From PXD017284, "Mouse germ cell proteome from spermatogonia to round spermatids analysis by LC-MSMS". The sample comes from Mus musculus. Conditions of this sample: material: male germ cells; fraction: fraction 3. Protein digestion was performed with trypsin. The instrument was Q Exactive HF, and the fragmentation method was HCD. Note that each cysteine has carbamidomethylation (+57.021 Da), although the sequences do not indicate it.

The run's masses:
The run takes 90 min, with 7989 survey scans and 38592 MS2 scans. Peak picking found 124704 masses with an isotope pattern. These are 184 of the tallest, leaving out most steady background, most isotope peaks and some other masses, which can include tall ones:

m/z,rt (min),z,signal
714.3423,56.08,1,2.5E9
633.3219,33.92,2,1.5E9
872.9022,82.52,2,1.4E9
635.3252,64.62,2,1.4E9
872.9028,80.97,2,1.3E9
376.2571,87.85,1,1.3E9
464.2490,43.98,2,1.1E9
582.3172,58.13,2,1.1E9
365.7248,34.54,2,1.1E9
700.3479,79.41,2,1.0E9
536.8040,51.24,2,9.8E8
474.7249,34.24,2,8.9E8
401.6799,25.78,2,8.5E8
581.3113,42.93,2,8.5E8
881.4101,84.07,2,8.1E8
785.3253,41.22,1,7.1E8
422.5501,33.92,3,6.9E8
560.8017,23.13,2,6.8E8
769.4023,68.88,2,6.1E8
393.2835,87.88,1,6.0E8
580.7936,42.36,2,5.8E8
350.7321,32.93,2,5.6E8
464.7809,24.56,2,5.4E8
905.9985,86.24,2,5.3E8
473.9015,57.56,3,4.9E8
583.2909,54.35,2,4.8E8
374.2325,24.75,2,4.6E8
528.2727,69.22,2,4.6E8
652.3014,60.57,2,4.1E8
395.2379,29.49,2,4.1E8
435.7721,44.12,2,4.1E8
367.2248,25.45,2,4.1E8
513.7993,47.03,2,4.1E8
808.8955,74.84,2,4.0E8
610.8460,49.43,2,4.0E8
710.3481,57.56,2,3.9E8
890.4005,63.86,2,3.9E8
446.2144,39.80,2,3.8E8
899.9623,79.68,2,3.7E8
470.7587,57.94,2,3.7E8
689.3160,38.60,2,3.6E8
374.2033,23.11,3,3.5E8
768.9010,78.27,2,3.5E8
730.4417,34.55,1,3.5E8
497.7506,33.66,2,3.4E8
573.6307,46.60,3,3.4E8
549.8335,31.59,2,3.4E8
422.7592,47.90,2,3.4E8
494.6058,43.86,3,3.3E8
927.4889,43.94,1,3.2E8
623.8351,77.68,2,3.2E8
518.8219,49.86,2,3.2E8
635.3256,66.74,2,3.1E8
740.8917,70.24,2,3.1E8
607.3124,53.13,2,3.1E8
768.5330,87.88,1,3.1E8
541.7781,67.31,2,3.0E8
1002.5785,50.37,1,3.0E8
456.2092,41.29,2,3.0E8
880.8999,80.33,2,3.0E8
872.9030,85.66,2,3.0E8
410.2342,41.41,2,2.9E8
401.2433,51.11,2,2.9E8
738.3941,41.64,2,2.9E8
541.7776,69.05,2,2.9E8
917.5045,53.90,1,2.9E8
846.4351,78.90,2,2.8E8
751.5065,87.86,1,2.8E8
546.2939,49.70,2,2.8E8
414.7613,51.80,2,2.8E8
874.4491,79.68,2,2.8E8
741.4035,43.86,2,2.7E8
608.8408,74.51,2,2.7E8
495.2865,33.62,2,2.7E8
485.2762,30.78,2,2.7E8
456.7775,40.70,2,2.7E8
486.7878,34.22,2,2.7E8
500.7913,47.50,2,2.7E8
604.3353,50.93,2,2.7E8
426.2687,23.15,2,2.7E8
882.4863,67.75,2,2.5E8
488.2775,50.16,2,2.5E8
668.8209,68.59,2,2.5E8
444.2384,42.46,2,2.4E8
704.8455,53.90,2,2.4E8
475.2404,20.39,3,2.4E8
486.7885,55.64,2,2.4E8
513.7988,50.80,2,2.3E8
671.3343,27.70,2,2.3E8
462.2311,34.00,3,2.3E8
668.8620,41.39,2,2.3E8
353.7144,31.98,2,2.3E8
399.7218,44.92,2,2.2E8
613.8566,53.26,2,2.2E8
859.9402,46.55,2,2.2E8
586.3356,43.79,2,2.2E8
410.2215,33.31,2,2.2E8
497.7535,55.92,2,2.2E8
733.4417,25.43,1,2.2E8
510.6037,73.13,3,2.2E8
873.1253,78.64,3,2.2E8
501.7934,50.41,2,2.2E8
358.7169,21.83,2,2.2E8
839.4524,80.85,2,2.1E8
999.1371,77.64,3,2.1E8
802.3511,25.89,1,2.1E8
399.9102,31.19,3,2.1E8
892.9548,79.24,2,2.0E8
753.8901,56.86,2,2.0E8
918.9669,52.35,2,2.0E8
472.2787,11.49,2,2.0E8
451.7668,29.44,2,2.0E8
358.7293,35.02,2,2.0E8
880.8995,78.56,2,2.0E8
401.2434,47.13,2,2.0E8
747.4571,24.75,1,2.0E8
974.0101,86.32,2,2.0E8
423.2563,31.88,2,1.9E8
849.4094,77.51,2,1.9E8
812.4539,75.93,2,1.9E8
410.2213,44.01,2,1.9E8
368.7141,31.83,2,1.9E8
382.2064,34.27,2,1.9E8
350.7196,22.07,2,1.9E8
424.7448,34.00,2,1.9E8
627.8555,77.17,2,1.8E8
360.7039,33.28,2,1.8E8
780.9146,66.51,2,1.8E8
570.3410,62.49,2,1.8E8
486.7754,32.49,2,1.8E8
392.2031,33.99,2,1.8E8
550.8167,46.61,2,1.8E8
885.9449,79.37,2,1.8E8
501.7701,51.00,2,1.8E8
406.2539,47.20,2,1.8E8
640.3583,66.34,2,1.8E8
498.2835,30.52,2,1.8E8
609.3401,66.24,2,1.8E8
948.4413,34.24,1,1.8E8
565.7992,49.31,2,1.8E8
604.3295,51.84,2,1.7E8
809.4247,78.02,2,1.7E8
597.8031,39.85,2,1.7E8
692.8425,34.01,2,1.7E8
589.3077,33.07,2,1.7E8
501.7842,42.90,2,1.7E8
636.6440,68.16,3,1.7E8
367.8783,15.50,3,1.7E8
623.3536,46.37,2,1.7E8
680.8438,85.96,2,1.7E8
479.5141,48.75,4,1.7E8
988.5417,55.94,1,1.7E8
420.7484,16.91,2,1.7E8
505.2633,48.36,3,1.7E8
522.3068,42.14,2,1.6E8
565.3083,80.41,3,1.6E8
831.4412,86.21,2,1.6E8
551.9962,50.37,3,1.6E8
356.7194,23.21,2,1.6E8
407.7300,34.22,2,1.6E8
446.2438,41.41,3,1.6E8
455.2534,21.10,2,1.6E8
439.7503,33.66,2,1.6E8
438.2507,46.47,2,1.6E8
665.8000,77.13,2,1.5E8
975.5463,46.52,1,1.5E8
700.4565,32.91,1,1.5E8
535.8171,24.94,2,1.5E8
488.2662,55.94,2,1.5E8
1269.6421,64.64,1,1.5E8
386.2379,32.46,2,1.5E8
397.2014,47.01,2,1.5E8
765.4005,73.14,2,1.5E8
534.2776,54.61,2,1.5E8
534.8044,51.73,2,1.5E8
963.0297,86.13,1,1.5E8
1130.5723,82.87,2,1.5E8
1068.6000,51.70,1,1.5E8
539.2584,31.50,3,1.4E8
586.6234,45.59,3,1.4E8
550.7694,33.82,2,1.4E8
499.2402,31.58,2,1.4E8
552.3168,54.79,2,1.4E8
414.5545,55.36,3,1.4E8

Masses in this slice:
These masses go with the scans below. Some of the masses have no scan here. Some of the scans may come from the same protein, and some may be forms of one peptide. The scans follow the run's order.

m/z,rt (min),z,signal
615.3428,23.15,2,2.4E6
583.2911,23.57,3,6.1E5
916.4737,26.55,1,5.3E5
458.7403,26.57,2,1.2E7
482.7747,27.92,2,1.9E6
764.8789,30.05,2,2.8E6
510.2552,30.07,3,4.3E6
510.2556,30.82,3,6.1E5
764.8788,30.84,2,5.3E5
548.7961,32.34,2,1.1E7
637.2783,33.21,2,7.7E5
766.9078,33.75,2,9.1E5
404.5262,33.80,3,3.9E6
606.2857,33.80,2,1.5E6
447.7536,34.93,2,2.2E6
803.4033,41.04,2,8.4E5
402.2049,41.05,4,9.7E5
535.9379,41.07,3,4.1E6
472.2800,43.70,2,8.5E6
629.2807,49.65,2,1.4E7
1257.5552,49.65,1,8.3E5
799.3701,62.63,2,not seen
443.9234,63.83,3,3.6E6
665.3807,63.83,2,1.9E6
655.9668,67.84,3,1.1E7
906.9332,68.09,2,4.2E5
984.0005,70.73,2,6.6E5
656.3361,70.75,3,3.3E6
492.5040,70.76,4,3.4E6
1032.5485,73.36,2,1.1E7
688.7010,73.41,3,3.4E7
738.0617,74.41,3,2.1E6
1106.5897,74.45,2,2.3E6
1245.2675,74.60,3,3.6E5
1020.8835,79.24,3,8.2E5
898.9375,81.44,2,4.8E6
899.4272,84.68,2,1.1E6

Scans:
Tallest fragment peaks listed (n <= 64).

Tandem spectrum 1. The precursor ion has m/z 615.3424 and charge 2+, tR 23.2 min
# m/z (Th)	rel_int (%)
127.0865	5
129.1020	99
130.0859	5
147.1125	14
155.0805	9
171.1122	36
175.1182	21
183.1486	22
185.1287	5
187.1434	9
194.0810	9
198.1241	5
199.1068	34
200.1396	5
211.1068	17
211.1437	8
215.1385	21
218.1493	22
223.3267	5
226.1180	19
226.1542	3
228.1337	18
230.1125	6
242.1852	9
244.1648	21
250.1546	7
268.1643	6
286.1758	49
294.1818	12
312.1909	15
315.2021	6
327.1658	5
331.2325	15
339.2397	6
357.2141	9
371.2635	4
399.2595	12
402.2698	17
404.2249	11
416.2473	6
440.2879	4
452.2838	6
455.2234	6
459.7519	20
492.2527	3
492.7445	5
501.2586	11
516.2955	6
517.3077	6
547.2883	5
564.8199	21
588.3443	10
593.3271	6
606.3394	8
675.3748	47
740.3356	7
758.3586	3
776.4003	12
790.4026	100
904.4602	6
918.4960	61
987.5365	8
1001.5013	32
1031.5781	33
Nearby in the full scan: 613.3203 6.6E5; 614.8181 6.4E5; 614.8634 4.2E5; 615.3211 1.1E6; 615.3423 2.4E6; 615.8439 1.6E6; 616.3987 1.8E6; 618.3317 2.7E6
Sequence: TPLKDSAITQR
Estimated confidence: confident
Runners-up: none
Marked peaks:
790.40  y7
918.50  y8
286.18  int. AIT
675.37  y6
171.11  a2
199.11  b2
1031.58  y9
183.15  int. PL-CO
175.12  y1
215.14  int. IT
564.82  y10^2+
459.75  y8^2+
312.19  b3
294.18  b3-H2O
404.22  y3
588.34  y5
242.19  int. LK
187.14  int. IT-CO
357.21  int. LKD
606.34  precursor-H2O^2+
211.14  int. PL
339.24  int. PLK
517.31  y4
230.11  int. TQ
516.30  y9^2+
268.16  int. AIT-H2O
185.13  int. AI
440.29  b4

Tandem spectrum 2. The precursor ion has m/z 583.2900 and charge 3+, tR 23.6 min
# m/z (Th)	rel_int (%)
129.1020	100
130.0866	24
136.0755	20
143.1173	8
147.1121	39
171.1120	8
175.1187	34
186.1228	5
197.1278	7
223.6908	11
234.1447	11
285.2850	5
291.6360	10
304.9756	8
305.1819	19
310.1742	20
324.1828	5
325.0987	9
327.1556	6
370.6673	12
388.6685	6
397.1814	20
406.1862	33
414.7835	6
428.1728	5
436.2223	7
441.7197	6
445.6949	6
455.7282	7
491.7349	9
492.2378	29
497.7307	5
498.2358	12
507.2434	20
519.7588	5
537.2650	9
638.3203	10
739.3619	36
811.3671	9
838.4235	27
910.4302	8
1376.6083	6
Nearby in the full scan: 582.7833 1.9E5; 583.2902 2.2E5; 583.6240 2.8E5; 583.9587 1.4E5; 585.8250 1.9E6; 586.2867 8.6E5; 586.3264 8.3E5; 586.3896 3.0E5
Sequence: KSN[Deamidated]NHASAVVTTTMASK
Estimated confidence: possible
Runners-up: KSNN[Deamidated]HASAVVTTTMASK (possible)
Too few site-determining ions to place the modification firmly.
Marked peaks for the leading candidate:
129.10  y1-H2O
147.11  y1
739.36  y7
406.19  b8^2+
838.42  y8
130.09  y1-NH3
397.18  b8-H2O^2+
305.18  y3
370.67  b7^2+
234.14  y2
291.64  b5^2+
638.32  y6
537.27  y5
811.37  b8
171.11  int. AV
143.12  int. AV-CO
910.43  b9
436.22  y4
455.73  b9^2+
327.16  b6^2+
428.17  b4-NH3

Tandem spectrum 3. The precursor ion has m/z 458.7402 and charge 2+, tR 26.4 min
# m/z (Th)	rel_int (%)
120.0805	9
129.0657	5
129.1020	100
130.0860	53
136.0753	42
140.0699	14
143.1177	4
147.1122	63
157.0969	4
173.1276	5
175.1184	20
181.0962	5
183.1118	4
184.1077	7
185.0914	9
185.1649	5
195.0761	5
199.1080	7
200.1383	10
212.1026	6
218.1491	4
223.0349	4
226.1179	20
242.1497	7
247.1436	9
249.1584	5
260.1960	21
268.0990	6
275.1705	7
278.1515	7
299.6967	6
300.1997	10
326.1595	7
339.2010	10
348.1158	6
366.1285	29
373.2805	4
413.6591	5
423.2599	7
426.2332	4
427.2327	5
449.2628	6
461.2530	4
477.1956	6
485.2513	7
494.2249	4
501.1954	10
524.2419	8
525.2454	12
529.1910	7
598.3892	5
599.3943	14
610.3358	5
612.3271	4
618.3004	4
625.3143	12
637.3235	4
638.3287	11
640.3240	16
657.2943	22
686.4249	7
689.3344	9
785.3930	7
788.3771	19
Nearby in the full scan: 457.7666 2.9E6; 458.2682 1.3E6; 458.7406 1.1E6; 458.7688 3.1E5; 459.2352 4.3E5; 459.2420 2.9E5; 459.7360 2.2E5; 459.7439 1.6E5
Sequence: KYSDYIK
Estimated confidence: confident
Runners-up: none
Marked peaks:
129.10  y1-H2O
147.11  y1
130.09  y1-NH3
136.08  imm. Y
366.13  int. YSD
657.29  b5
260.20  y2
788.38  y6
625.31  y5
423.26  y3
529.19  int. YSDY
477.20  b4-NH3
348.12  int. YSD-H2O
494.22  b4

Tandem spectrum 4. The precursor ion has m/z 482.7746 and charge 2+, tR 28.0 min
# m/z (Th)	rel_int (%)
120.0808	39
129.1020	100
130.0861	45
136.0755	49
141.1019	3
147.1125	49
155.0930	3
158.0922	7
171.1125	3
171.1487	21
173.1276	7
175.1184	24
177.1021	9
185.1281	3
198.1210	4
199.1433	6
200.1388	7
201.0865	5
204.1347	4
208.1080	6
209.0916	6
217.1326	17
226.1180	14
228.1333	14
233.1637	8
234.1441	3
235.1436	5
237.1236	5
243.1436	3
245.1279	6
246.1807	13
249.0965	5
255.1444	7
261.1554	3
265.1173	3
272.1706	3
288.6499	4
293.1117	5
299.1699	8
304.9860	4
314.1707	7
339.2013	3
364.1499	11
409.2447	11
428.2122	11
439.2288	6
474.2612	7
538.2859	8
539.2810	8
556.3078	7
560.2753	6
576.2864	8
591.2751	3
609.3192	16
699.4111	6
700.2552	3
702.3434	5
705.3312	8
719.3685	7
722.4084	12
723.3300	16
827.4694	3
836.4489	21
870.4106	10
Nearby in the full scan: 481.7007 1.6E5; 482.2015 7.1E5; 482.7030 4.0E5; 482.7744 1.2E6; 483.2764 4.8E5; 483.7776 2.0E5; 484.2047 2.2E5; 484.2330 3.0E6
Sequence: KNLAEYVK
Estimated confidence: confident
Runners-up: none
Marked peaks:
129.10  y1-H2O
136.08  imm. Y
147.11  y1
130.09  y1-NH3
836.45  y7
609.32  y5
226.12  b2-NH3
246.18  y2
722.41  y6
364.15  int. AEY
428.21  int. NLAE
409.24  y3
299.17  int. NLA
539.28  b5-NH3
538.29  y4
474.26  precursor-NH3^2+
314.17  int. LAE
556.31  b5
719.37  b6
702.34  b6-NH3
243.14  b2
339.20  b3-NH3

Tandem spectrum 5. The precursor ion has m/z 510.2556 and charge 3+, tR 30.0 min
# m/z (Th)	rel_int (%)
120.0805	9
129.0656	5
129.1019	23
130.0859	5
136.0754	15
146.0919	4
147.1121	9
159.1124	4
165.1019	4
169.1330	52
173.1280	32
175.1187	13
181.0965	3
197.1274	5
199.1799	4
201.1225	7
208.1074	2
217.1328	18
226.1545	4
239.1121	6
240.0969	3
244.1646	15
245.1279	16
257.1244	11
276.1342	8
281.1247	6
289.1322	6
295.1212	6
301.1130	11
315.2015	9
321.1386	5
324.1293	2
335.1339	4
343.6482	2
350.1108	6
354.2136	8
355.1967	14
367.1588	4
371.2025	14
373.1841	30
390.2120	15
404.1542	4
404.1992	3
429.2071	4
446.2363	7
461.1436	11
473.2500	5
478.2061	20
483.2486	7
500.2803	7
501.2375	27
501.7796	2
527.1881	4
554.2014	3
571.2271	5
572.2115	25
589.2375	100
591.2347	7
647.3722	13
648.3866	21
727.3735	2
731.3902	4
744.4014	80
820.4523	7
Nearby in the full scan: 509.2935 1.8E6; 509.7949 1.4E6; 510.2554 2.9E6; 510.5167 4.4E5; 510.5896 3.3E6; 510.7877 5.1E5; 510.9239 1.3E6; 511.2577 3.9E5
Sequence: KCN[Deamidated]GQPVPFQQPK
Estimated confidence: confident
Runners-up: none
Marked peaks:
589.24  b5
744.40  y6
373.18  int. PFQ
572.21  b5-NH3
129.10  y1-H2O
244.16  y2
355.20  y3-NH3
461.14  int. CN[Deamidated]GQ
301.11  int. N[Deamidated]GQ
147.11  y1
120.08  imm. F
354.21  y3-H2O
500.28  y4
483.25  y4-NH3
295.12  b5^2+
289.13  b2
130.09  y1-NH3
571.23  b5-H2O
226.15  y2-H2O
335.13  b6-NH3^2+
404.15  b3
727.37  y6-NH3
343.65  b6^2+

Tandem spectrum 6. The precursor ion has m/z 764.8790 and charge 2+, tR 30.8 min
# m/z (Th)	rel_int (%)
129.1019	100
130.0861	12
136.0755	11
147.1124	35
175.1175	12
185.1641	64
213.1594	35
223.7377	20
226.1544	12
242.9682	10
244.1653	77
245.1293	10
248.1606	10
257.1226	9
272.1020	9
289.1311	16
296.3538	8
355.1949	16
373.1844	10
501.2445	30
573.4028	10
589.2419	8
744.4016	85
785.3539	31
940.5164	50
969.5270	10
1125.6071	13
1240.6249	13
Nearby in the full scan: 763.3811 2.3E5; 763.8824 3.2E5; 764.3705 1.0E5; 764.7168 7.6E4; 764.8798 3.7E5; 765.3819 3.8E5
Same neutral mass as scan 5, at another charge. Recurring here: scan 5's b2, b5, y1, y2 and y6.
Sequence: KCN[Deamidated]GQPVPFQQPK
Estimated confidence: confident
Runners-up: none
Marked peaks:
129.10  y1-H2O
744.40  y6
244.17  y2
940.52  y8
147.11  y1
785.35  b7
501.24  int. PFQQ
355.19  y3-NH3
289.13  b2
1125.61  y10
1240.62  y11
130.09  y1-NH3
226.15  y2-H2O
245.13  int. PF
373.18  int. PFQ
257.12  int. QQ
272.10  b2-NH3
589.24  b5

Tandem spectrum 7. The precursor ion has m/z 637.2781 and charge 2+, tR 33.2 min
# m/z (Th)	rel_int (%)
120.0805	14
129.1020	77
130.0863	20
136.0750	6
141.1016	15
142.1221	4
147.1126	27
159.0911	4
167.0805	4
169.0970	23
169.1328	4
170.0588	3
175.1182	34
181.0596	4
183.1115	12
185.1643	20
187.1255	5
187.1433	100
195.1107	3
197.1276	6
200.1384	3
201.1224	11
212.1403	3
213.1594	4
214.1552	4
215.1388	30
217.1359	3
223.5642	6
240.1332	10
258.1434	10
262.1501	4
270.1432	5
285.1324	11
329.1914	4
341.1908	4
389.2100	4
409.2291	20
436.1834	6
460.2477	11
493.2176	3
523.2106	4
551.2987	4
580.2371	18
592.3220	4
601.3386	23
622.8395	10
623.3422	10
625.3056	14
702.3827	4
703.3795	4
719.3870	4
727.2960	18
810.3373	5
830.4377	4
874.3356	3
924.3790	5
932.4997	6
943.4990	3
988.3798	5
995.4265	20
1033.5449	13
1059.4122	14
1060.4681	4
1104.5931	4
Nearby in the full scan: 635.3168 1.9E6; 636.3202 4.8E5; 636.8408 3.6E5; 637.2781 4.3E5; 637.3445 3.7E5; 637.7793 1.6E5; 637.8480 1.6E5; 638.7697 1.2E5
Sequence: TIANM[Oxidation]FGSCEK
Estimated confidence: confident
Runners-up: none
Marked peaks:
187.14  a2
129.10  y1-H2O
215.14  b2
147.11  y1
130.09  y1-NH3
727.30  y6
580.24  y5
120.08  imm. F
1059.41  y9
258.14  y2-H2O
436.18  y3
197.13  b2-H2O
810.34  y7-CH4SO
988.38  y8
924.38  y8-CH4SO
523.21  y4
874.34  y7

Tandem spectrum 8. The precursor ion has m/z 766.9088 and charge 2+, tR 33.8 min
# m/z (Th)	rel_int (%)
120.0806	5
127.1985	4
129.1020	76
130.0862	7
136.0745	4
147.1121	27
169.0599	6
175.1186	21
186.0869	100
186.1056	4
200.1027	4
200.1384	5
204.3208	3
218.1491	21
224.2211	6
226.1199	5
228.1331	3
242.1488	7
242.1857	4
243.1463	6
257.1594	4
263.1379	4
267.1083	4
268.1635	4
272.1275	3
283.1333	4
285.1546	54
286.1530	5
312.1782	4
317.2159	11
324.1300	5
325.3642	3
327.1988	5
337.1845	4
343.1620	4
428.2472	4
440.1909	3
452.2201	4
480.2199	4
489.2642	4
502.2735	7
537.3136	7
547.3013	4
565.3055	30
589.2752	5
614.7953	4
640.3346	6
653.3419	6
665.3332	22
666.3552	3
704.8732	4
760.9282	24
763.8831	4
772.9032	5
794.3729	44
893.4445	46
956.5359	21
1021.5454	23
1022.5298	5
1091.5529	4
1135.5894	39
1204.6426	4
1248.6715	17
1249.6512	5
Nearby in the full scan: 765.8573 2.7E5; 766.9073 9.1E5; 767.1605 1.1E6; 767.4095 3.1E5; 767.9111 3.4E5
Sequence: ANVLNKVEYAQQR
Estimated confidence: confident
Runners-up: none
Marked peaks:
186.09  b2
285.15  b3
893.44  y7
794.37  y6
1135.59  y9
1021.55  y8
665.33  y5
175.12  y1
1248.67  y10
502.27  y4
243.15  int. NK
169.06  b2-NH3
200.14  int. LN-CO
286.15  y2-NH3
200.10  int. AQ
257.16  a3
136.07  imm. Y
312.18  b6-NH3^2+
228.13  int. LN

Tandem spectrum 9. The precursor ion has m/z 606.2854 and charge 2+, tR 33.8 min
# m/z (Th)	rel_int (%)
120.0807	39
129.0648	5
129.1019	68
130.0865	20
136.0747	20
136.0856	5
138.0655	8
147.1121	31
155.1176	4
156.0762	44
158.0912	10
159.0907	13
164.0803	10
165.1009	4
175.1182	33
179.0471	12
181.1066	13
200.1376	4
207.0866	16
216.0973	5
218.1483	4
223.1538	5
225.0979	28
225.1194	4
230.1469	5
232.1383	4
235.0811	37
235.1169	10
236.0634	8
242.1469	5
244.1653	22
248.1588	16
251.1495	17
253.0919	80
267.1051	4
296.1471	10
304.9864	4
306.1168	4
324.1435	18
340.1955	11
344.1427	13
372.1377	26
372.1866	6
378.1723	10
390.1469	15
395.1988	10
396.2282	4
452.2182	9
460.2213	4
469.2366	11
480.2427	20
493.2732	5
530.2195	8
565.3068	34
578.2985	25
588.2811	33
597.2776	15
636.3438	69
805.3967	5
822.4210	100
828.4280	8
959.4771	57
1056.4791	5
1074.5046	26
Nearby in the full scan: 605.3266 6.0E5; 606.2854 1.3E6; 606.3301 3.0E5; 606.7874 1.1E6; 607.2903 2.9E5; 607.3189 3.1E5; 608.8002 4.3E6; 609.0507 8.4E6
Sequence: HN[Deamidated]HWAGLYGR
Estimated confidence: confident
Runners-up: none
Marked peaks:
822.42  y7
253.09  b2
636.34  y6
959.48  y8
235.08  b2-H2O
565.31  y5
175.12  y1
225.10  a2
372.14  b3-H2O
1074.50  y9
136.07  imm. Y
480.24  y8^2+
324.14  int. HW
597.28  precursor-H2O^2+
390.15  b3
159.09  imm. W
158.09  y1-NH3
395.20  y3
378.17  y3-NH3
296.15  int. HW-CO
236.06  b2-NH3
129.06  int. AG
242.15  int. AGL
805.40  y7-NH3
232.14  y2

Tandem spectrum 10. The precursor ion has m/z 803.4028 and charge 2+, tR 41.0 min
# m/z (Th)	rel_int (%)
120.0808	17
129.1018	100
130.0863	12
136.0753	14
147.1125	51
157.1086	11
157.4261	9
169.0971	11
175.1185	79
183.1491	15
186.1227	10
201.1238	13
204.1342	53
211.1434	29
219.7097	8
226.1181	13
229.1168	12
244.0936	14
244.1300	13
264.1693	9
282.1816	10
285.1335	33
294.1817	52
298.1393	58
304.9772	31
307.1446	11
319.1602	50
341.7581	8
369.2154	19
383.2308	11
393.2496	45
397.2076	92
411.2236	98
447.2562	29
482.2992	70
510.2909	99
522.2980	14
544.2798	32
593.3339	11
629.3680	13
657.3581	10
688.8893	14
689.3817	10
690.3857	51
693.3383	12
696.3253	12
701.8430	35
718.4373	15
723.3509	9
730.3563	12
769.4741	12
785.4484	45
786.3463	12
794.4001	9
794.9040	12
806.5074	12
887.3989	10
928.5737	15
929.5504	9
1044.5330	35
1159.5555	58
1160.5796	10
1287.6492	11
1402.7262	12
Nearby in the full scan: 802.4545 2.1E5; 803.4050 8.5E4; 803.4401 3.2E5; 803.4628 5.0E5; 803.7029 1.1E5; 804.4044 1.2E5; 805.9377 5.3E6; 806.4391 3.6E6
Sequence: RPLLAFACDDKDGK
Estimated confidence: probable
Runners-up: none
Marked peaks:
129.10  y1-H2O
1159.56  b10
204.13  y2
147.11  y1
319.16  y3
701.84  b12^2+
1044.53  b9
447.26  y4
120.08  imm. F
794.90  precursor-H2O^2+ 13C
130.09  y1-NH3
769.47  b7
730.36  b13^2+
1287.65  b11
186.12  y2-H2O
794.40  precursor-H2O^2+

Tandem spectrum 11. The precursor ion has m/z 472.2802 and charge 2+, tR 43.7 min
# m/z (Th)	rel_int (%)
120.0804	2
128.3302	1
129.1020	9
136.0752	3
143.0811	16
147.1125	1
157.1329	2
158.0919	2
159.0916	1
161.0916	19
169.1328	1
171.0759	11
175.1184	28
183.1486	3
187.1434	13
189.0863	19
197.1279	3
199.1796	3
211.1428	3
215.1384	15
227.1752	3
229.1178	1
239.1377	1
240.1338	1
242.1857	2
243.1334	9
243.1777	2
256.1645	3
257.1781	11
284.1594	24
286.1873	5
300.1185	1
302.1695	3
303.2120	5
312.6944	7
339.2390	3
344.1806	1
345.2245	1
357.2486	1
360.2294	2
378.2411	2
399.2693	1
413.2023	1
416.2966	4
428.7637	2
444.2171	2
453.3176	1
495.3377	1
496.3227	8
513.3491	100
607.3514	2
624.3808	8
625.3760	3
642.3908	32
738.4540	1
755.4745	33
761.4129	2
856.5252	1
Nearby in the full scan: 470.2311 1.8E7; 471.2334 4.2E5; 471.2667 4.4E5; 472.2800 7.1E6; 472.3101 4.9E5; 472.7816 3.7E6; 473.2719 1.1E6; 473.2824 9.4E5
Sequence: STLEPLKR
Estimated confidence: confident
Runners-up: none
Marked peaks:
513.35  y4
755.47  y6
642.39  y5
175.12  y1
284.16  b3-H2O
189.09  b2
161.09  a2
215.14  int. TL
187.14  int. TL-CO
171.08  b2-H2O
257.18  y4^2+
243.13  int. LE
496.32  y4-NH3
624.38  y5-H2O
312.69  y5-H2O^2+
303.21  y2
286.19  y2-NH3
416.30  y3
183.15  int. PL-CO
302.17  b3
197.13  int. TL-H2O
211.14  int. PL
339.24  int. PLK
242.19  int. LK
428.76  y7^2+
378.24  y6^2+
158.09  y1-NH3
413.20  b4-H2O
856.53  y7
399.27  y3-NH3
344.18  int. TLE
738.45  y6-NH3
495.34  y4-H2O

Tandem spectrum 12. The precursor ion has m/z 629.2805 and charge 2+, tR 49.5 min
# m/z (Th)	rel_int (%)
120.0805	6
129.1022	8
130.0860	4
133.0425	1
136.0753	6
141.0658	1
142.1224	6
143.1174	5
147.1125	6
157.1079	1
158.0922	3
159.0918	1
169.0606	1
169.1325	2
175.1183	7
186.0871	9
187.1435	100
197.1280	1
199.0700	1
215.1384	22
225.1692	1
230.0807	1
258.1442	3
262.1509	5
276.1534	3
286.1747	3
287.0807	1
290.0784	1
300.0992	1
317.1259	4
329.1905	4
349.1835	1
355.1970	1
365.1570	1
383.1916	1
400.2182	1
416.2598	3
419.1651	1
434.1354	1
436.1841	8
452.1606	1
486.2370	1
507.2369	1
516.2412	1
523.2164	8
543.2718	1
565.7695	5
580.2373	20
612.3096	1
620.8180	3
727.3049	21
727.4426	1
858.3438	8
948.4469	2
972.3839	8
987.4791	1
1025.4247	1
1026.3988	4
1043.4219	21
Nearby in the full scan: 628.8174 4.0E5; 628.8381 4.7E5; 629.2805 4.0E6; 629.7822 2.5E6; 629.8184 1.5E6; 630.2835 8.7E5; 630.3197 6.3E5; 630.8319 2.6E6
Against scan 7, this peptide measures about 16.00 Da lighter. Shared peaks include scan 7's b2, y1, y3, y4, y5 and y6. Moved by the same mass: scan 7's y7 to 858.34, y8 to 972.38, y9 to 1043.42.
Sequence: TIANMFGSCEK
Estimated confidence: confident
Runners-up: none
Marked peaks:
187.14  a2
215.14  b2
1043.42  y9
727.30  y6
580.24  y5
186.09  int. AN
523.22  y4
858.34  y7
436.18  y3
129.10  y1-H2O
972.38  y8
120.08  imm. F
147.11  y1
130.09  y1-NH3
317.13  int. ANM
1026.40  y9-NH3
286.17  b3
258.14  y2-H2O
276.15  y2
158.09  int. AN-CO
400.22  b4
197.13  b2-H2O
383.19  b4-NH3
434.14  int. GSCE
290.08  int. CE
133.04  imm. C(cam)
452.16  int. FGSC

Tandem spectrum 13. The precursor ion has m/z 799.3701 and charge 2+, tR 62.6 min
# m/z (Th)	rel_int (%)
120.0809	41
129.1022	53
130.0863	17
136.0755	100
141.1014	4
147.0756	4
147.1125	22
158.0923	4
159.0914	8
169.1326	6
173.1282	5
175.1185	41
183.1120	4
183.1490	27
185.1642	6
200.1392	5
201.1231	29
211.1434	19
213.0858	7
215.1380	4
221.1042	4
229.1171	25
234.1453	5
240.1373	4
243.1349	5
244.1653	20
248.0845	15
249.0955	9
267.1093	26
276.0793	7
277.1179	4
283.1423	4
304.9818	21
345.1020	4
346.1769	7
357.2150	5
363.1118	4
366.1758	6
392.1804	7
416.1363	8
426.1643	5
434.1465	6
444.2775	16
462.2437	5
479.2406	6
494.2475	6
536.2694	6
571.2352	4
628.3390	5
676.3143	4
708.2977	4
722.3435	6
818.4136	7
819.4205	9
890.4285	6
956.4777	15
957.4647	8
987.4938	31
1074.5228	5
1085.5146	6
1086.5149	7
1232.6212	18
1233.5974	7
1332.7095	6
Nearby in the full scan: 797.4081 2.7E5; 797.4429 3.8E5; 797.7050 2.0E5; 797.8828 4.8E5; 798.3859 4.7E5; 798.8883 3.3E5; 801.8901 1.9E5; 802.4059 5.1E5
Sequence: DIYMSPPAWTGSSGK with an M+1 precursor
Estimated confidence: confident
Runners-up: none
Marked peaks:
136.08  imm. Y
129.10  y1-H2O
987.49  y10
201.12  a2
229.12  b2
147.11  y1
130.09  y1-NH3
159.09  imm. W
392.18  b3
494.25  y10^2+
890.43  y9
722.34  y7
536.27  y6
1074.52  y11
676.31  y13-NH3^2+

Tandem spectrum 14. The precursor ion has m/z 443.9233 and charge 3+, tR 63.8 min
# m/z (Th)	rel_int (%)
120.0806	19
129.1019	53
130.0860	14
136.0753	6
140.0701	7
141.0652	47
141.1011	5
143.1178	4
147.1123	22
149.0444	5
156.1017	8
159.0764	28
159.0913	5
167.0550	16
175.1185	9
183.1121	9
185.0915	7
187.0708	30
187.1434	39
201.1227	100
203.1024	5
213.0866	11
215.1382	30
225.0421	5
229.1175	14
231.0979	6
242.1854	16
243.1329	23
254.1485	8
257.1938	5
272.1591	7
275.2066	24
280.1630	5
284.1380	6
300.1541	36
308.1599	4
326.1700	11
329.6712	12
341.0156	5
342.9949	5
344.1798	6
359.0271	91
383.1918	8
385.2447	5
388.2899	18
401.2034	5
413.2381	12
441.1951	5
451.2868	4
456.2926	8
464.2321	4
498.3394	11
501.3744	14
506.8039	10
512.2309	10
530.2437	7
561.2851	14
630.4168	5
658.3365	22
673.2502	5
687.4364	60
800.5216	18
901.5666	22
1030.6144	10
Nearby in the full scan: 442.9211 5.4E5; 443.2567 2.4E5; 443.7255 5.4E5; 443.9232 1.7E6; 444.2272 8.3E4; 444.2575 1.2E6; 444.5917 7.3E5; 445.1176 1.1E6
Sequence: ADIETIGEILKK
Estimated confidence: confident
Runners-up: none
Marked peaks:
687.44  y6
129.10  y1-H2O
300.15  b3
187.07  b2
159.08  a2
275.21  y2
901.57  y8
147.11  y1
800.52  y7
388.29  y3
130.09  y1-NH3
501.37  y4
413.24  int. IGEI
326.17  int. IET-H2O
1030.61  y9
512.23  b5-H2O
506.80  y9-H2O^2+
530.24  b5
272.16  a3
344.18  int. IET
257.19  y2-H2O
401.20  int. ETIG
630.42  y5
451.29  y8^2+

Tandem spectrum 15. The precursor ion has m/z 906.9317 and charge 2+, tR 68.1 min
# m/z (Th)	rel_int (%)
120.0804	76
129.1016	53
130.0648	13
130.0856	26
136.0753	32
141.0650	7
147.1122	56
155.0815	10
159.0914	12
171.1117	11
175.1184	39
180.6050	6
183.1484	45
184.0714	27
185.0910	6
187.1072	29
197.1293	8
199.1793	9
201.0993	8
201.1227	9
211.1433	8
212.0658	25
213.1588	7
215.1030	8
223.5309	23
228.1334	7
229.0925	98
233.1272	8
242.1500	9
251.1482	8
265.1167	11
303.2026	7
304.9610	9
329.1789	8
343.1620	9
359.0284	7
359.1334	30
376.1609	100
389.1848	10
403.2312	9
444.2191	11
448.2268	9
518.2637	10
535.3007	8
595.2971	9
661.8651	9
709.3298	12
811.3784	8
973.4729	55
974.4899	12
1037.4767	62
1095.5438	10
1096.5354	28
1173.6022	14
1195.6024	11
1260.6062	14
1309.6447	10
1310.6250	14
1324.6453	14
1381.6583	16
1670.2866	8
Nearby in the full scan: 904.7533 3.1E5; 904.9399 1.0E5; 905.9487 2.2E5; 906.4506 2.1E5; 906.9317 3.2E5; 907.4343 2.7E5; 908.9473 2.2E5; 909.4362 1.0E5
Sequence: NNFLSSLPEEM[Oxidation]SSLTK
Estimated confidence: probable
Runners-up: none
Marked peaks:
376.16  b3
229.09  b2
120.08  imm. F
1037.48  y9
147.11  y1
129.10  y1-H2O
183.15  int. LP-CO
359.13  b3-NH3
130.09  y1-NH3
212.07  b2-NH3
1173.60  y11-CH4SO
201.12  int. LS
211.14  int. LP
811.38  y7
535.30  y5
201.10  a2

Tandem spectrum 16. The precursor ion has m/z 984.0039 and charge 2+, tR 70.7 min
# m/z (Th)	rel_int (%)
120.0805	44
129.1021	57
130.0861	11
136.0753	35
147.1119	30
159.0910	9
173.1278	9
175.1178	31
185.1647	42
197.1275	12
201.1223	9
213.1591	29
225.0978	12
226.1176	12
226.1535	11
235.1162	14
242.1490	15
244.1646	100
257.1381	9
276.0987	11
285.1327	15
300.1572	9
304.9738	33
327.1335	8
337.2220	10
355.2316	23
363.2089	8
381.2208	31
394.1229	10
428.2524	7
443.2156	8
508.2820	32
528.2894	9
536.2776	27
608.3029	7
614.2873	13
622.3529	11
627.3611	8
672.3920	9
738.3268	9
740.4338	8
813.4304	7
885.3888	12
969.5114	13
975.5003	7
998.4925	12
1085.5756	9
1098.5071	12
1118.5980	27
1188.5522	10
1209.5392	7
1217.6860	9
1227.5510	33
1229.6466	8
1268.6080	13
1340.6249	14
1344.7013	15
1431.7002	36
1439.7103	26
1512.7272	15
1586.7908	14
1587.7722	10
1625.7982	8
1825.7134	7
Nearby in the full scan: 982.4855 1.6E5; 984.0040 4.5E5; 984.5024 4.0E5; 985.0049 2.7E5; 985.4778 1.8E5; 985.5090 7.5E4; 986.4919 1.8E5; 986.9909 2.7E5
Sequence: VLEGHSDFINDLVFHPK
Estimated confidence: confident
Runners-up: none
Marked peaks:
244.16  y2
129.10  y1-H2O
120.08  imm. F
185.16  a2
1431.70  y12
1227.55  b11
508.28  a5
381.22  y3
147.11  y1
213.16  b2
536.28  b5
1439.71  b13
285.13  int. FH
1344.70  y11
1586.79  b14
1340.62  b12
235.12  int. HP
614.29  b11^2+
969.51  y8
998.49  b9
225.10  int. HS
130.09  y1-NH3
226.15  y2-H2O
528.29  y4
257.14  int. FH-CO
1625.80  y14
627.36  y5
1229.65  y10
740.43  y6
443.22  b8^2+
1209.54  b11-H2O
975.50  precursor-NH3^2+

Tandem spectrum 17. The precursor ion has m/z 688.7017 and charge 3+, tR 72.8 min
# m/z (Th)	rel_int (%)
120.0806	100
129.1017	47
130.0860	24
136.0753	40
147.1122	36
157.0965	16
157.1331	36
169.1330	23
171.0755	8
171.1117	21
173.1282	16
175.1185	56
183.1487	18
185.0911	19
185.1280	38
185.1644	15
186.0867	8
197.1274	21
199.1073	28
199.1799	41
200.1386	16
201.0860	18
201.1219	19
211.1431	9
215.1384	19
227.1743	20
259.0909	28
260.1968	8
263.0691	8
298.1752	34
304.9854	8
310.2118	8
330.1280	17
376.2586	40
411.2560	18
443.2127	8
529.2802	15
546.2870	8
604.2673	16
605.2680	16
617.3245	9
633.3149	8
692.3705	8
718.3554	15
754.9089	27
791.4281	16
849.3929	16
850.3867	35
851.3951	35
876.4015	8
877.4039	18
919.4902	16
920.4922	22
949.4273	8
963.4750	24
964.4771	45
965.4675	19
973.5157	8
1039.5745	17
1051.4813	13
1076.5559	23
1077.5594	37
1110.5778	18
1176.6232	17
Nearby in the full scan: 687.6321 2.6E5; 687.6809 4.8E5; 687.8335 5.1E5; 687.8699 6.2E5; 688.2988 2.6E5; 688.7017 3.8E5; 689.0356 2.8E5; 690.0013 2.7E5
Sequence: LAEELPSLTHLNLSGNN[Deamidated]LK
Estimated confidence: possible
Runners-up: LAEELPSLTHLNLSGN[Deamidated]NLK (possible)
Too few site-determining ions to place the modification firmly.
Marked peaks for the leading candidate:
129.10  y1-H2O
185.13  b2
157.13  a2
147.11  y1
754.91  y14^2+
130.09  y1-NH3
1110.58  y10
546.29  y5
633.31  y6
260.20  y2
973.52  y9
443.21  b4

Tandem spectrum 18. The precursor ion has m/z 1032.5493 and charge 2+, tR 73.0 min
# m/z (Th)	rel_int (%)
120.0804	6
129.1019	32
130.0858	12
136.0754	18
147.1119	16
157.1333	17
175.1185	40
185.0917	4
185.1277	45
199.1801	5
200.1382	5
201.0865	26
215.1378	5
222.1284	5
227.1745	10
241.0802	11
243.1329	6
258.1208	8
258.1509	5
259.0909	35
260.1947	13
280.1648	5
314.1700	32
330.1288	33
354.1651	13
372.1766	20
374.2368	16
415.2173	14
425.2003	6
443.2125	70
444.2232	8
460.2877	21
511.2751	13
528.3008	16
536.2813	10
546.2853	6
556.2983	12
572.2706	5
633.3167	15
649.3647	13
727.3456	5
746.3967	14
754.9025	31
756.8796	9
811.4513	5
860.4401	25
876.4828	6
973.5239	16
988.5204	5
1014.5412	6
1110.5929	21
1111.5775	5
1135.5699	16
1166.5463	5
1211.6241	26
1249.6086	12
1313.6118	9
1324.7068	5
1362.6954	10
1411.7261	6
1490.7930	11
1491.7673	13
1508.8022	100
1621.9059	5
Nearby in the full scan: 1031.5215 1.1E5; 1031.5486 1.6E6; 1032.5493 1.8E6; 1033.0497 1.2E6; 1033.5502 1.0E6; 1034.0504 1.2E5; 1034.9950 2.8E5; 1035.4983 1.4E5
Sequence: LAEELPSLTHLNLSGN[Deamidated]NLK
Estimated confidence: probable
Runners-up: LAEELPSLTHLNLSGNN[Deamidated]LK (unlikely)
Too few site-determining ions to place the modification firmly.
Marked peaks for the leading candidate:
1508.80  y14
443.21  b4
185.13  b2
259.09  int. EE
330.13  int. AEE
129.10  y1-H2O
314.17  b3
754.90  y14^2+
201.09  int. AE
1211.62  y11
860.44  y8
1110.59  y10
372.18  int. EEL
157.13  a2
528.30  a5
973.52  y9
147.11  y1
374.24  y3
633.32  y6
415.22  a4
746.40  y7
1491.77  y14-NH3
260.19  y2
354.17  int. EEL-H2O
649.36  int. PSLTHL
556.30  b5
130.09  y1-NH3
1490.79  y14-H2O
241.08  int. EE-H2O
536.28  int. PSLTH
1411.73  y13
243.13  int. EL
546.29  y5
425.20  b4-H2O
1621.91  y15
1324.71  y12
215.14  int. LT
811.45  y15^2+
185.09  int. PS

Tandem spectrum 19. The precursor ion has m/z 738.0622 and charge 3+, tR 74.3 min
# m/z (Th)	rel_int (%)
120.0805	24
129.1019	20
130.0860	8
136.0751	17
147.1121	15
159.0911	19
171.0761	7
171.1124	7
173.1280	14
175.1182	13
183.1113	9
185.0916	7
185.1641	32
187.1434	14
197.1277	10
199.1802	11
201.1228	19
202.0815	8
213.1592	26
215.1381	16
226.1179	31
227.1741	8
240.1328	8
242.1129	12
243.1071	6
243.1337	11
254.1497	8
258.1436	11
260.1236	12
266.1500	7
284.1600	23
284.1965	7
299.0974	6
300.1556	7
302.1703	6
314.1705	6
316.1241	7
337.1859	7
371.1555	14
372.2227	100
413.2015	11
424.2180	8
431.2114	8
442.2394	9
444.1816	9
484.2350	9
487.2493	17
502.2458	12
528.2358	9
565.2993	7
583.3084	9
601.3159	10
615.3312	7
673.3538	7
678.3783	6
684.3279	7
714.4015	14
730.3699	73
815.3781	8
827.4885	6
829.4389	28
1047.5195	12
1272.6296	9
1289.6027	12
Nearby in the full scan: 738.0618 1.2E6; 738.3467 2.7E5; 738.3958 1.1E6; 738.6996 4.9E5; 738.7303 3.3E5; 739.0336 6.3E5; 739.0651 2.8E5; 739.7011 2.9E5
Sequence: ISTLEAVLISNNQVGSVDPQK
Estimated confidence: confident
Runners-up: none
Marked peaks:
372.22  y3
730.37  y7
185.16  int. VL-CO
226.12  int. PQ
829.44  y8
213.16  int. VL
284.16  b3-H2O
129.10  y1-H2O
201.12  b2
487.25  y4
215.14  int. TL
147.11  y1
173.13  a2
714.40  b7
187.14  int. TL-CO
199.18  int. LI-CO
243.13  int. LE
258.14  y2-NH3
197.13  int. TL-H2O
183.11  b2-H2O
444.18  int. SNNQ
130.09  y1-NH3
202.08  int. SN
431.21  int. STLE
227.17  int. LI
316.12  int. SNN
284.20  int. AVL
171.11  int. AV
615.33  b6
300.16  int. EAV
673.35  y6
302.17  b3
243.11  int. NQ
314.17  int. LEA
827.49  b8

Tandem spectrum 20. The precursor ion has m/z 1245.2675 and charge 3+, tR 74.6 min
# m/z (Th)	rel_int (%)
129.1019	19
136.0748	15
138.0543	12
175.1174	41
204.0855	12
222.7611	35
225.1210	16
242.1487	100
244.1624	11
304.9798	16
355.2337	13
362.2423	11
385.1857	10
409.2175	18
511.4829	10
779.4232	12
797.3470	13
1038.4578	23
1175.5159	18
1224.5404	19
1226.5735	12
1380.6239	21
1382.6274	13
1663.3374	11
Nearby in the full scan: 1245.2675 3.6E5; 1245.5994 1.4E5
Sequence: IQLQQQQQQSCQHLGLFTSVGVGEQLSEGDYAR with an M+1 precursor
Estimated confidence: possible
Runners-up: none
Marked peaks:
242.15  b2
175.12  y1
1380.62  y13
1224.54  y11
409.22  y3
225.12  b2-NH3
136.07  imm. Y
797.35  y7
355.23  b3

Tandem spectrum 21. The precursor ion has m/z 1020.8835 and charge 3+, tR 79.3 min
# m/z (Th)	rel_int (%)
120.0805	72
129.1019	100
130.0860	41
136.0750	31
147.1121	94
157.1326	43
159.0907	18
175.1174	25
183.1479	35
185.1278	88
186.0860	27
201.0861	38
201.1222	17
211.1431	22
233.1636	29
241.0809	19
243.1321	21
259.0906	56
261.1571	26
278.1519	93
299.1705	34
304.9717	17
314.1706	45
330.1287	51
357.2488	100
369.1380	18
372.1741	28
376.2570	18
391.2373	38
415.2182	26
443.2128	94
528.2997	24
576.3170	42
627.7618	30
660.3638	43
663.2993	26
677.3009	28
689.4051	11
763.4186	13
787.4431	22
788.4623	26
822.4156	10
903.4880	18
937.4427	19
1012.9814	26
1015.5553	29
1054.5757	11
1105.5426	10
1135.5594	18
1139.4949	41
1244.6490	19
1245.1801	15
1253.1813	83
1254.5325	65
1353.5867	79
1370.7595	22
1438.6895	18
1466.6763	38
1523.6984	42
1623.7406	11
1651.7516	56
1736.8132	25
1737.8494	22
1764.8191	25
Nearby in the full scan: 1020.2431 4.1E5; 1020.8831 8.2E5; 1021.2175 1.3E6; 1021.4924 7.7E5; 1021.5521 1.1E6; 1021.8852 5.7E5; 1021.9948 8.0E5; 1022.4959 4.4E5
Sequence: LAEELPSLTHLN[Deamidated]LSGNNLKDISTLEPLK
Estimated confidence: unlikely
Runners-up: LAEELPSLTHLNLSGNN[Deamidated]LKDISTLEPLK (unlikely); LAEELPSLTHLNLSGN[Deamidated]NLKDISTLEPLK (unlikely)
Too few site-determining ions to place the modification firmly.
Marked peaks for the leading candidate:
357.25  y3
129.10  y1-H2O
443.21  b4
147.11  y1
185.13  b2
1253.18  y23^2+
330.13  int. AEE
314.17  b3
157.13  a2
130.09  y1-NH3
1015.56  y9
372.17  int. EEL
415.22  a4

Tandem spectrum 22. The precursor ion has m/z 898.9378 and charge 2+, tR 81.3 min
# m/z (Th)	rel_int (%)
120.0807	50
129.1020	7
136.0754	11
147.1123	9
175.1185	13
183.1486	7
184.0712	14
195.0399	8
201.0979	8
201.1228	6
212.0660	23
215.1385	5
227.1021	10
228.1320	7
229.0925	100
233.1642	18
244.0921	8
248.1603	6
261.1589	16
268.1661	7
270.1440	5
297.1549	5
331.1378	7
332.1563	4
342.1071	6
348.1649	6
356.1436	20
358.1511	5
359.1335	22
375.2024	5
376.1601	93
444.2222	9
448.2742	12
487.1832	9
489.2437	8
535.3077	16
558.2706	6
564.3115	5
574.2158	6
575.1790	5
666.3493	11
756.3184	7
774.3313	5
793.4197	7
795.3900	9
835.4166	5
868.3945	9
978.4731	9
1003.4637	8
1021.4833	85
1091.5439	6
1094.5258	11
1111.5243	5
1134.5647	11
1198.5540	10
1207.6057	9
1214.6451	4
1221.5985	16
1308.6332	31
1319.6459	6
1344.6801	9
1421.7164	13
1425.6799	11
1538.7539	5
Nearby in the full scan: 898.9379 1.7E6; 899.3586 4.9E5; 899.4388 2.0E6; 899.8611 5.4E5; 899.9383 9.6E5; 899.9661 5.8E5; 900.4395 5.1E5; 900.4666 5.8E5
Compared with scan 15, the neutral mass is about 15.99 Da lighter. Recurring here: scan 15's b2, b3, y1 and y5. Shifted by that mass: that scan's y7 to 795.39, y9 to 1021.48.
Sequence: NNFLSSLPEEMSSLTK
Estimated confidence: confident
Runners-up: none
Marked peaks:
229.09  b2
376.16  b3
1021.48  y9
120.08  imm. F
1308.63  y12
212.07  b2-NH3
359.13  b3-NH3
356.14  int. PEE
233.16  int. FL-CO
1221.60  y11
535.31  y5
261.16  int. FL
1421.72  y13
448.27  y4
1134.56  y10
666.35  y6
227.10  int. PE
147.11  y1
487.18  int. PEEM
795.39  y7
489.24  b4
201.10  a2
129.10  y1-H2O
201.12  int. LS
248.16  y2
558.27  b5-H2O
348.16  a3
574.22  int. PEEMS
375.20  int. NFL
358.15  b3-H2O
215.14  int. LT

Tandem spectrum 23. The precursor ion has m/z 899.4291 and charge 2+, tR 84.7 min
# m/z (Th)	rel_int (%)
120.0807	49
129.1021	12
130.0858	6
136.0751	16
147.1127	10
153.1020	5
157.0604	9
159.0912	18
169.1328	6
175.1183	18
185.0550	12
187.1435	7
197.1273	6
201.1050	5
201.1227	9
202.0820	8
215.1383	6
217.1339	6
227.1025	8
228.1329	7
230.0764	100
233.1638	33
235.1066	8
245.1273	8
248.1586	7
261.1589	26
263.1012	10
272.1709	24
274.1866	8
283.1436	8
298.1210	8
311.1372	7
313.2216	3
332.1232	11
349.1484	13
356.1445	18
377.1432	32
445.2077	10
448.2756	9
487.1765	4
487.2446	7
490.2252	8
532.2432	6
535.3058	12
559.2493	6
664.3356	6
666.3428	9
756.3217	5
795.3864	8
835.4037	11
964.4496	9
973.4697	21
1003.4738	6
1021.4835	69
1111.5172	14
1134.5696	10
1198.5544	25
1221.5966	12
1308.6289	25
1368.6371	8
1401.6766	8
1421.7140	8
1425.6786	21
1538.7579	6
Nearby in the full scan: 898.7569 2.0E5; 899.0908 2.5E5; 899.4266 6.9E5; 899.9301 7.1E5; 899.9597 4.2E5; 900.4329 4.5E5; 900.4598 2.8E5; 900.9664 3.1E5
Against scan 22, this peptide measures about 0.98 Da heavier. Shared peaks include that scan's y5, y6, y7, y9, y10, y11, y12 and y13. Moved by the same mass: scan 22's b2 to 230.08, b3 to 377.14, b4 to 490.23.
Sequence: N[Deamidated]NFLSSLPEEMSSLTK
Estimated confidence: possible
Runners-up: NN[Deamidated]FLSSLPEEMSSLTK (possible)
Too few site-determining ions to place the modification firmly.
Marked peaks for the leading candidate:
230.08  b2
1021.48  y9
120.08  imm. F
233.16  int. FL-CO
377.14  b3
261.16  int. FL
1308.63  y12
356.14  int. PEE
349.15  a3
1221.60  y11
129.10  y1-H2O
535.31  y5
1134.57  y10
147.11  y1
448.28  y4
666.34  y6
201.12  int. LS
1421.71  y13
202.08  a2
490.23  b4
795.39  y7
227.10  int. PE
187.14  int. LT-CO
248.16  y2
130.09  y1-NH3
1003.47  b9
559.25  b5-H2O
215.14  int. LT
197.13  int. LT-H2O

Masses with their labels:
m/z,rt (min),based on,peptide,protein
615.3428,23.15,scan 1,TPLKDSAITQR,Osgep
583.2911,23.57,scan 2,KSN[Deamidated]NHASAVVTTTMASK (site uncertain),Ankrd17
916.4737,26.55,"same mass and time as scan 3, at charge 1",KYSDYIK,Dnmt1
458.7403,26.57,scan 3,KYSDYIK,Dnmt1
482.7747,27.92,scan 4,KNLAEYVK,Nxf1
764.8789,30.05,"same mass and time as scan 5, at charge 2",KCN[Deamidated]GQPVPFQQPK,Hells
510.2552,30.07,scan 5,KCN[Deamidated]GQPVPFQQPK,Hells
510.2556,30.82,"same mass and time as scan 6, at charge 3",KCN[Deamidated]GQPVPFQQPK,Hells
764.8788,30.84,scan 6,KCN[Deamidated]GQPVPFQQPK,Hells
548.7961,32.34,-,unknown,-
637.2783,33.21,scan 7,TIANM[Oxidation]FGSCEK,Hells
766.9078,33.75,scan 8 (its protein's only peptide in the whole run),ANVLNKVEYAQQR,Tmem9b (rests on one peptide)
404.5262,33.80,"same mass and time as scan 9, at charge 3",HN[Deamidated]HWAGLYGR,Dnmt1
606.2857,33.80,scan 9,HN[Deamidated]HWAGLYGR,Dnmt1
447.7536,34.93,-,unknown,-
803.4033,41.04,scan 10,RPLLAFACDDKDGK,Thoc3
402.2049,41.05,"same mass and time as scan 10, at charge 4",RPLLAFACDDKDGK,Thoc3
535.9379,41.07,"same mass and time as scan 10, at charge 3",RPLLAFACDDKDGK,Thoc3
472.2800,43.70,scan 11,STLEPLKR,Anp32b
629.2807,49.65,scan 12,TIANMFGSCEK,Hells
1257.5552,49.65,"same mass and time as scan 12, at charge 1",TIANMFGSCEK,Hells
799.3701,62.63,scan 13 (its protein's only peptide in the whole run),DIYMSPPAWTGSSGK with an M+1 precursor,Zrsr2-ps1 (rests on one peptide)
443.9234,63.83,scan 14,ADIETIGEILKK,Hnrnpk
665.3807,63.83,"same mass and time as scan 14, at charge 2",ADIETIGEILKK,Hnrnpk
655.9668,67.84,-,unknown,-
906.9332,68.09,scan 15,NNFLSSLPEEM[Oxidation]SSLTK,Lrrc40
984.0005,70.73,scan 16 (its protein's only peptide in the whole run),VLEGHSDFINDLVFHPK,Nup37 (rests on one peptide)
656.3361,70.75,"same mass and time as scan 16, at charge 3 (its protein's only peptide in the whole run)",VLEGHSDFINDLVFHPK,Nup37 (rests on one peptide)
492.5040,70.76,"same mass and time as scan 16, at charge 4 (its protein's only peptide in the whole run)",VLEGHSDFINDLVFHPK,Nup37 (rests on one peptide)
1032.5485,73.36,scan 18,LAEELPSLTHLNLSGN[Deamidated]NLK (site uncertain),Anp32b
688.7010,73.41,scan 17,LAEELPSLTHLNLSGNN[Deamidated]LK (site uncertain),Anp32b
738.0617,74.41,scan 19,ISTLEAVLISNNQVGSVDPQK,Lrrc40
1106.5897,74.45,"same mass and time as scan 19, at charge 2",ISTLEAVLISNNQVGSVDPQK,Lrrc40
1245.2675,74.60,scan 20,IQLQQQQQQSCQHLGLFTSVGVGEQLSEGDYAR with an M+1 precursor (uncertain),"Ankrd17, if the peptide is right"
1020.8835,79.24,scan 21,LAEELPSLTHLN[Deamidated]LSGNNLKDISTLEPLK (site uncertain),Anp32b
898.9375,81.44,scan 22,NNFLSSLPEEMSSLTK,Lrrc40
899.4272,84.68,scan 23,N[Deamidated]NFLSSLPEEMSSLTK (site uncertain),Lrrc40

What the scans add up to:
- Scans 3 and 9: 2 peptides of DNA (cytosine-5)-methyltransferase 1 (Dnmt1, P13864). These scans cover residues 979-985 and 1509-1518 of its 1620 residues.
- Scans 5, 6, 7 and 12: 2 peptides of Lymphocyte-specific helicase (Hells, Q60848). These scans cover residues 187-199 and 470-480 of its 821 residues.
- Scans 11, 17, 18 and 21: 3 peptides of Acidic leucine-rich nuclear phosphoprotein 32 family member B (Anp32b, Q9EST5). These scans cover residues 83-111 of its 272 residues.
- Scans 15, 19, 22 and 23: 2 peptides of Leucine-rich repeat-containing protein 40 (Lrrc40, Q9CRC8). These scans cover residues 481-496 and 517-537 of its 602 residues.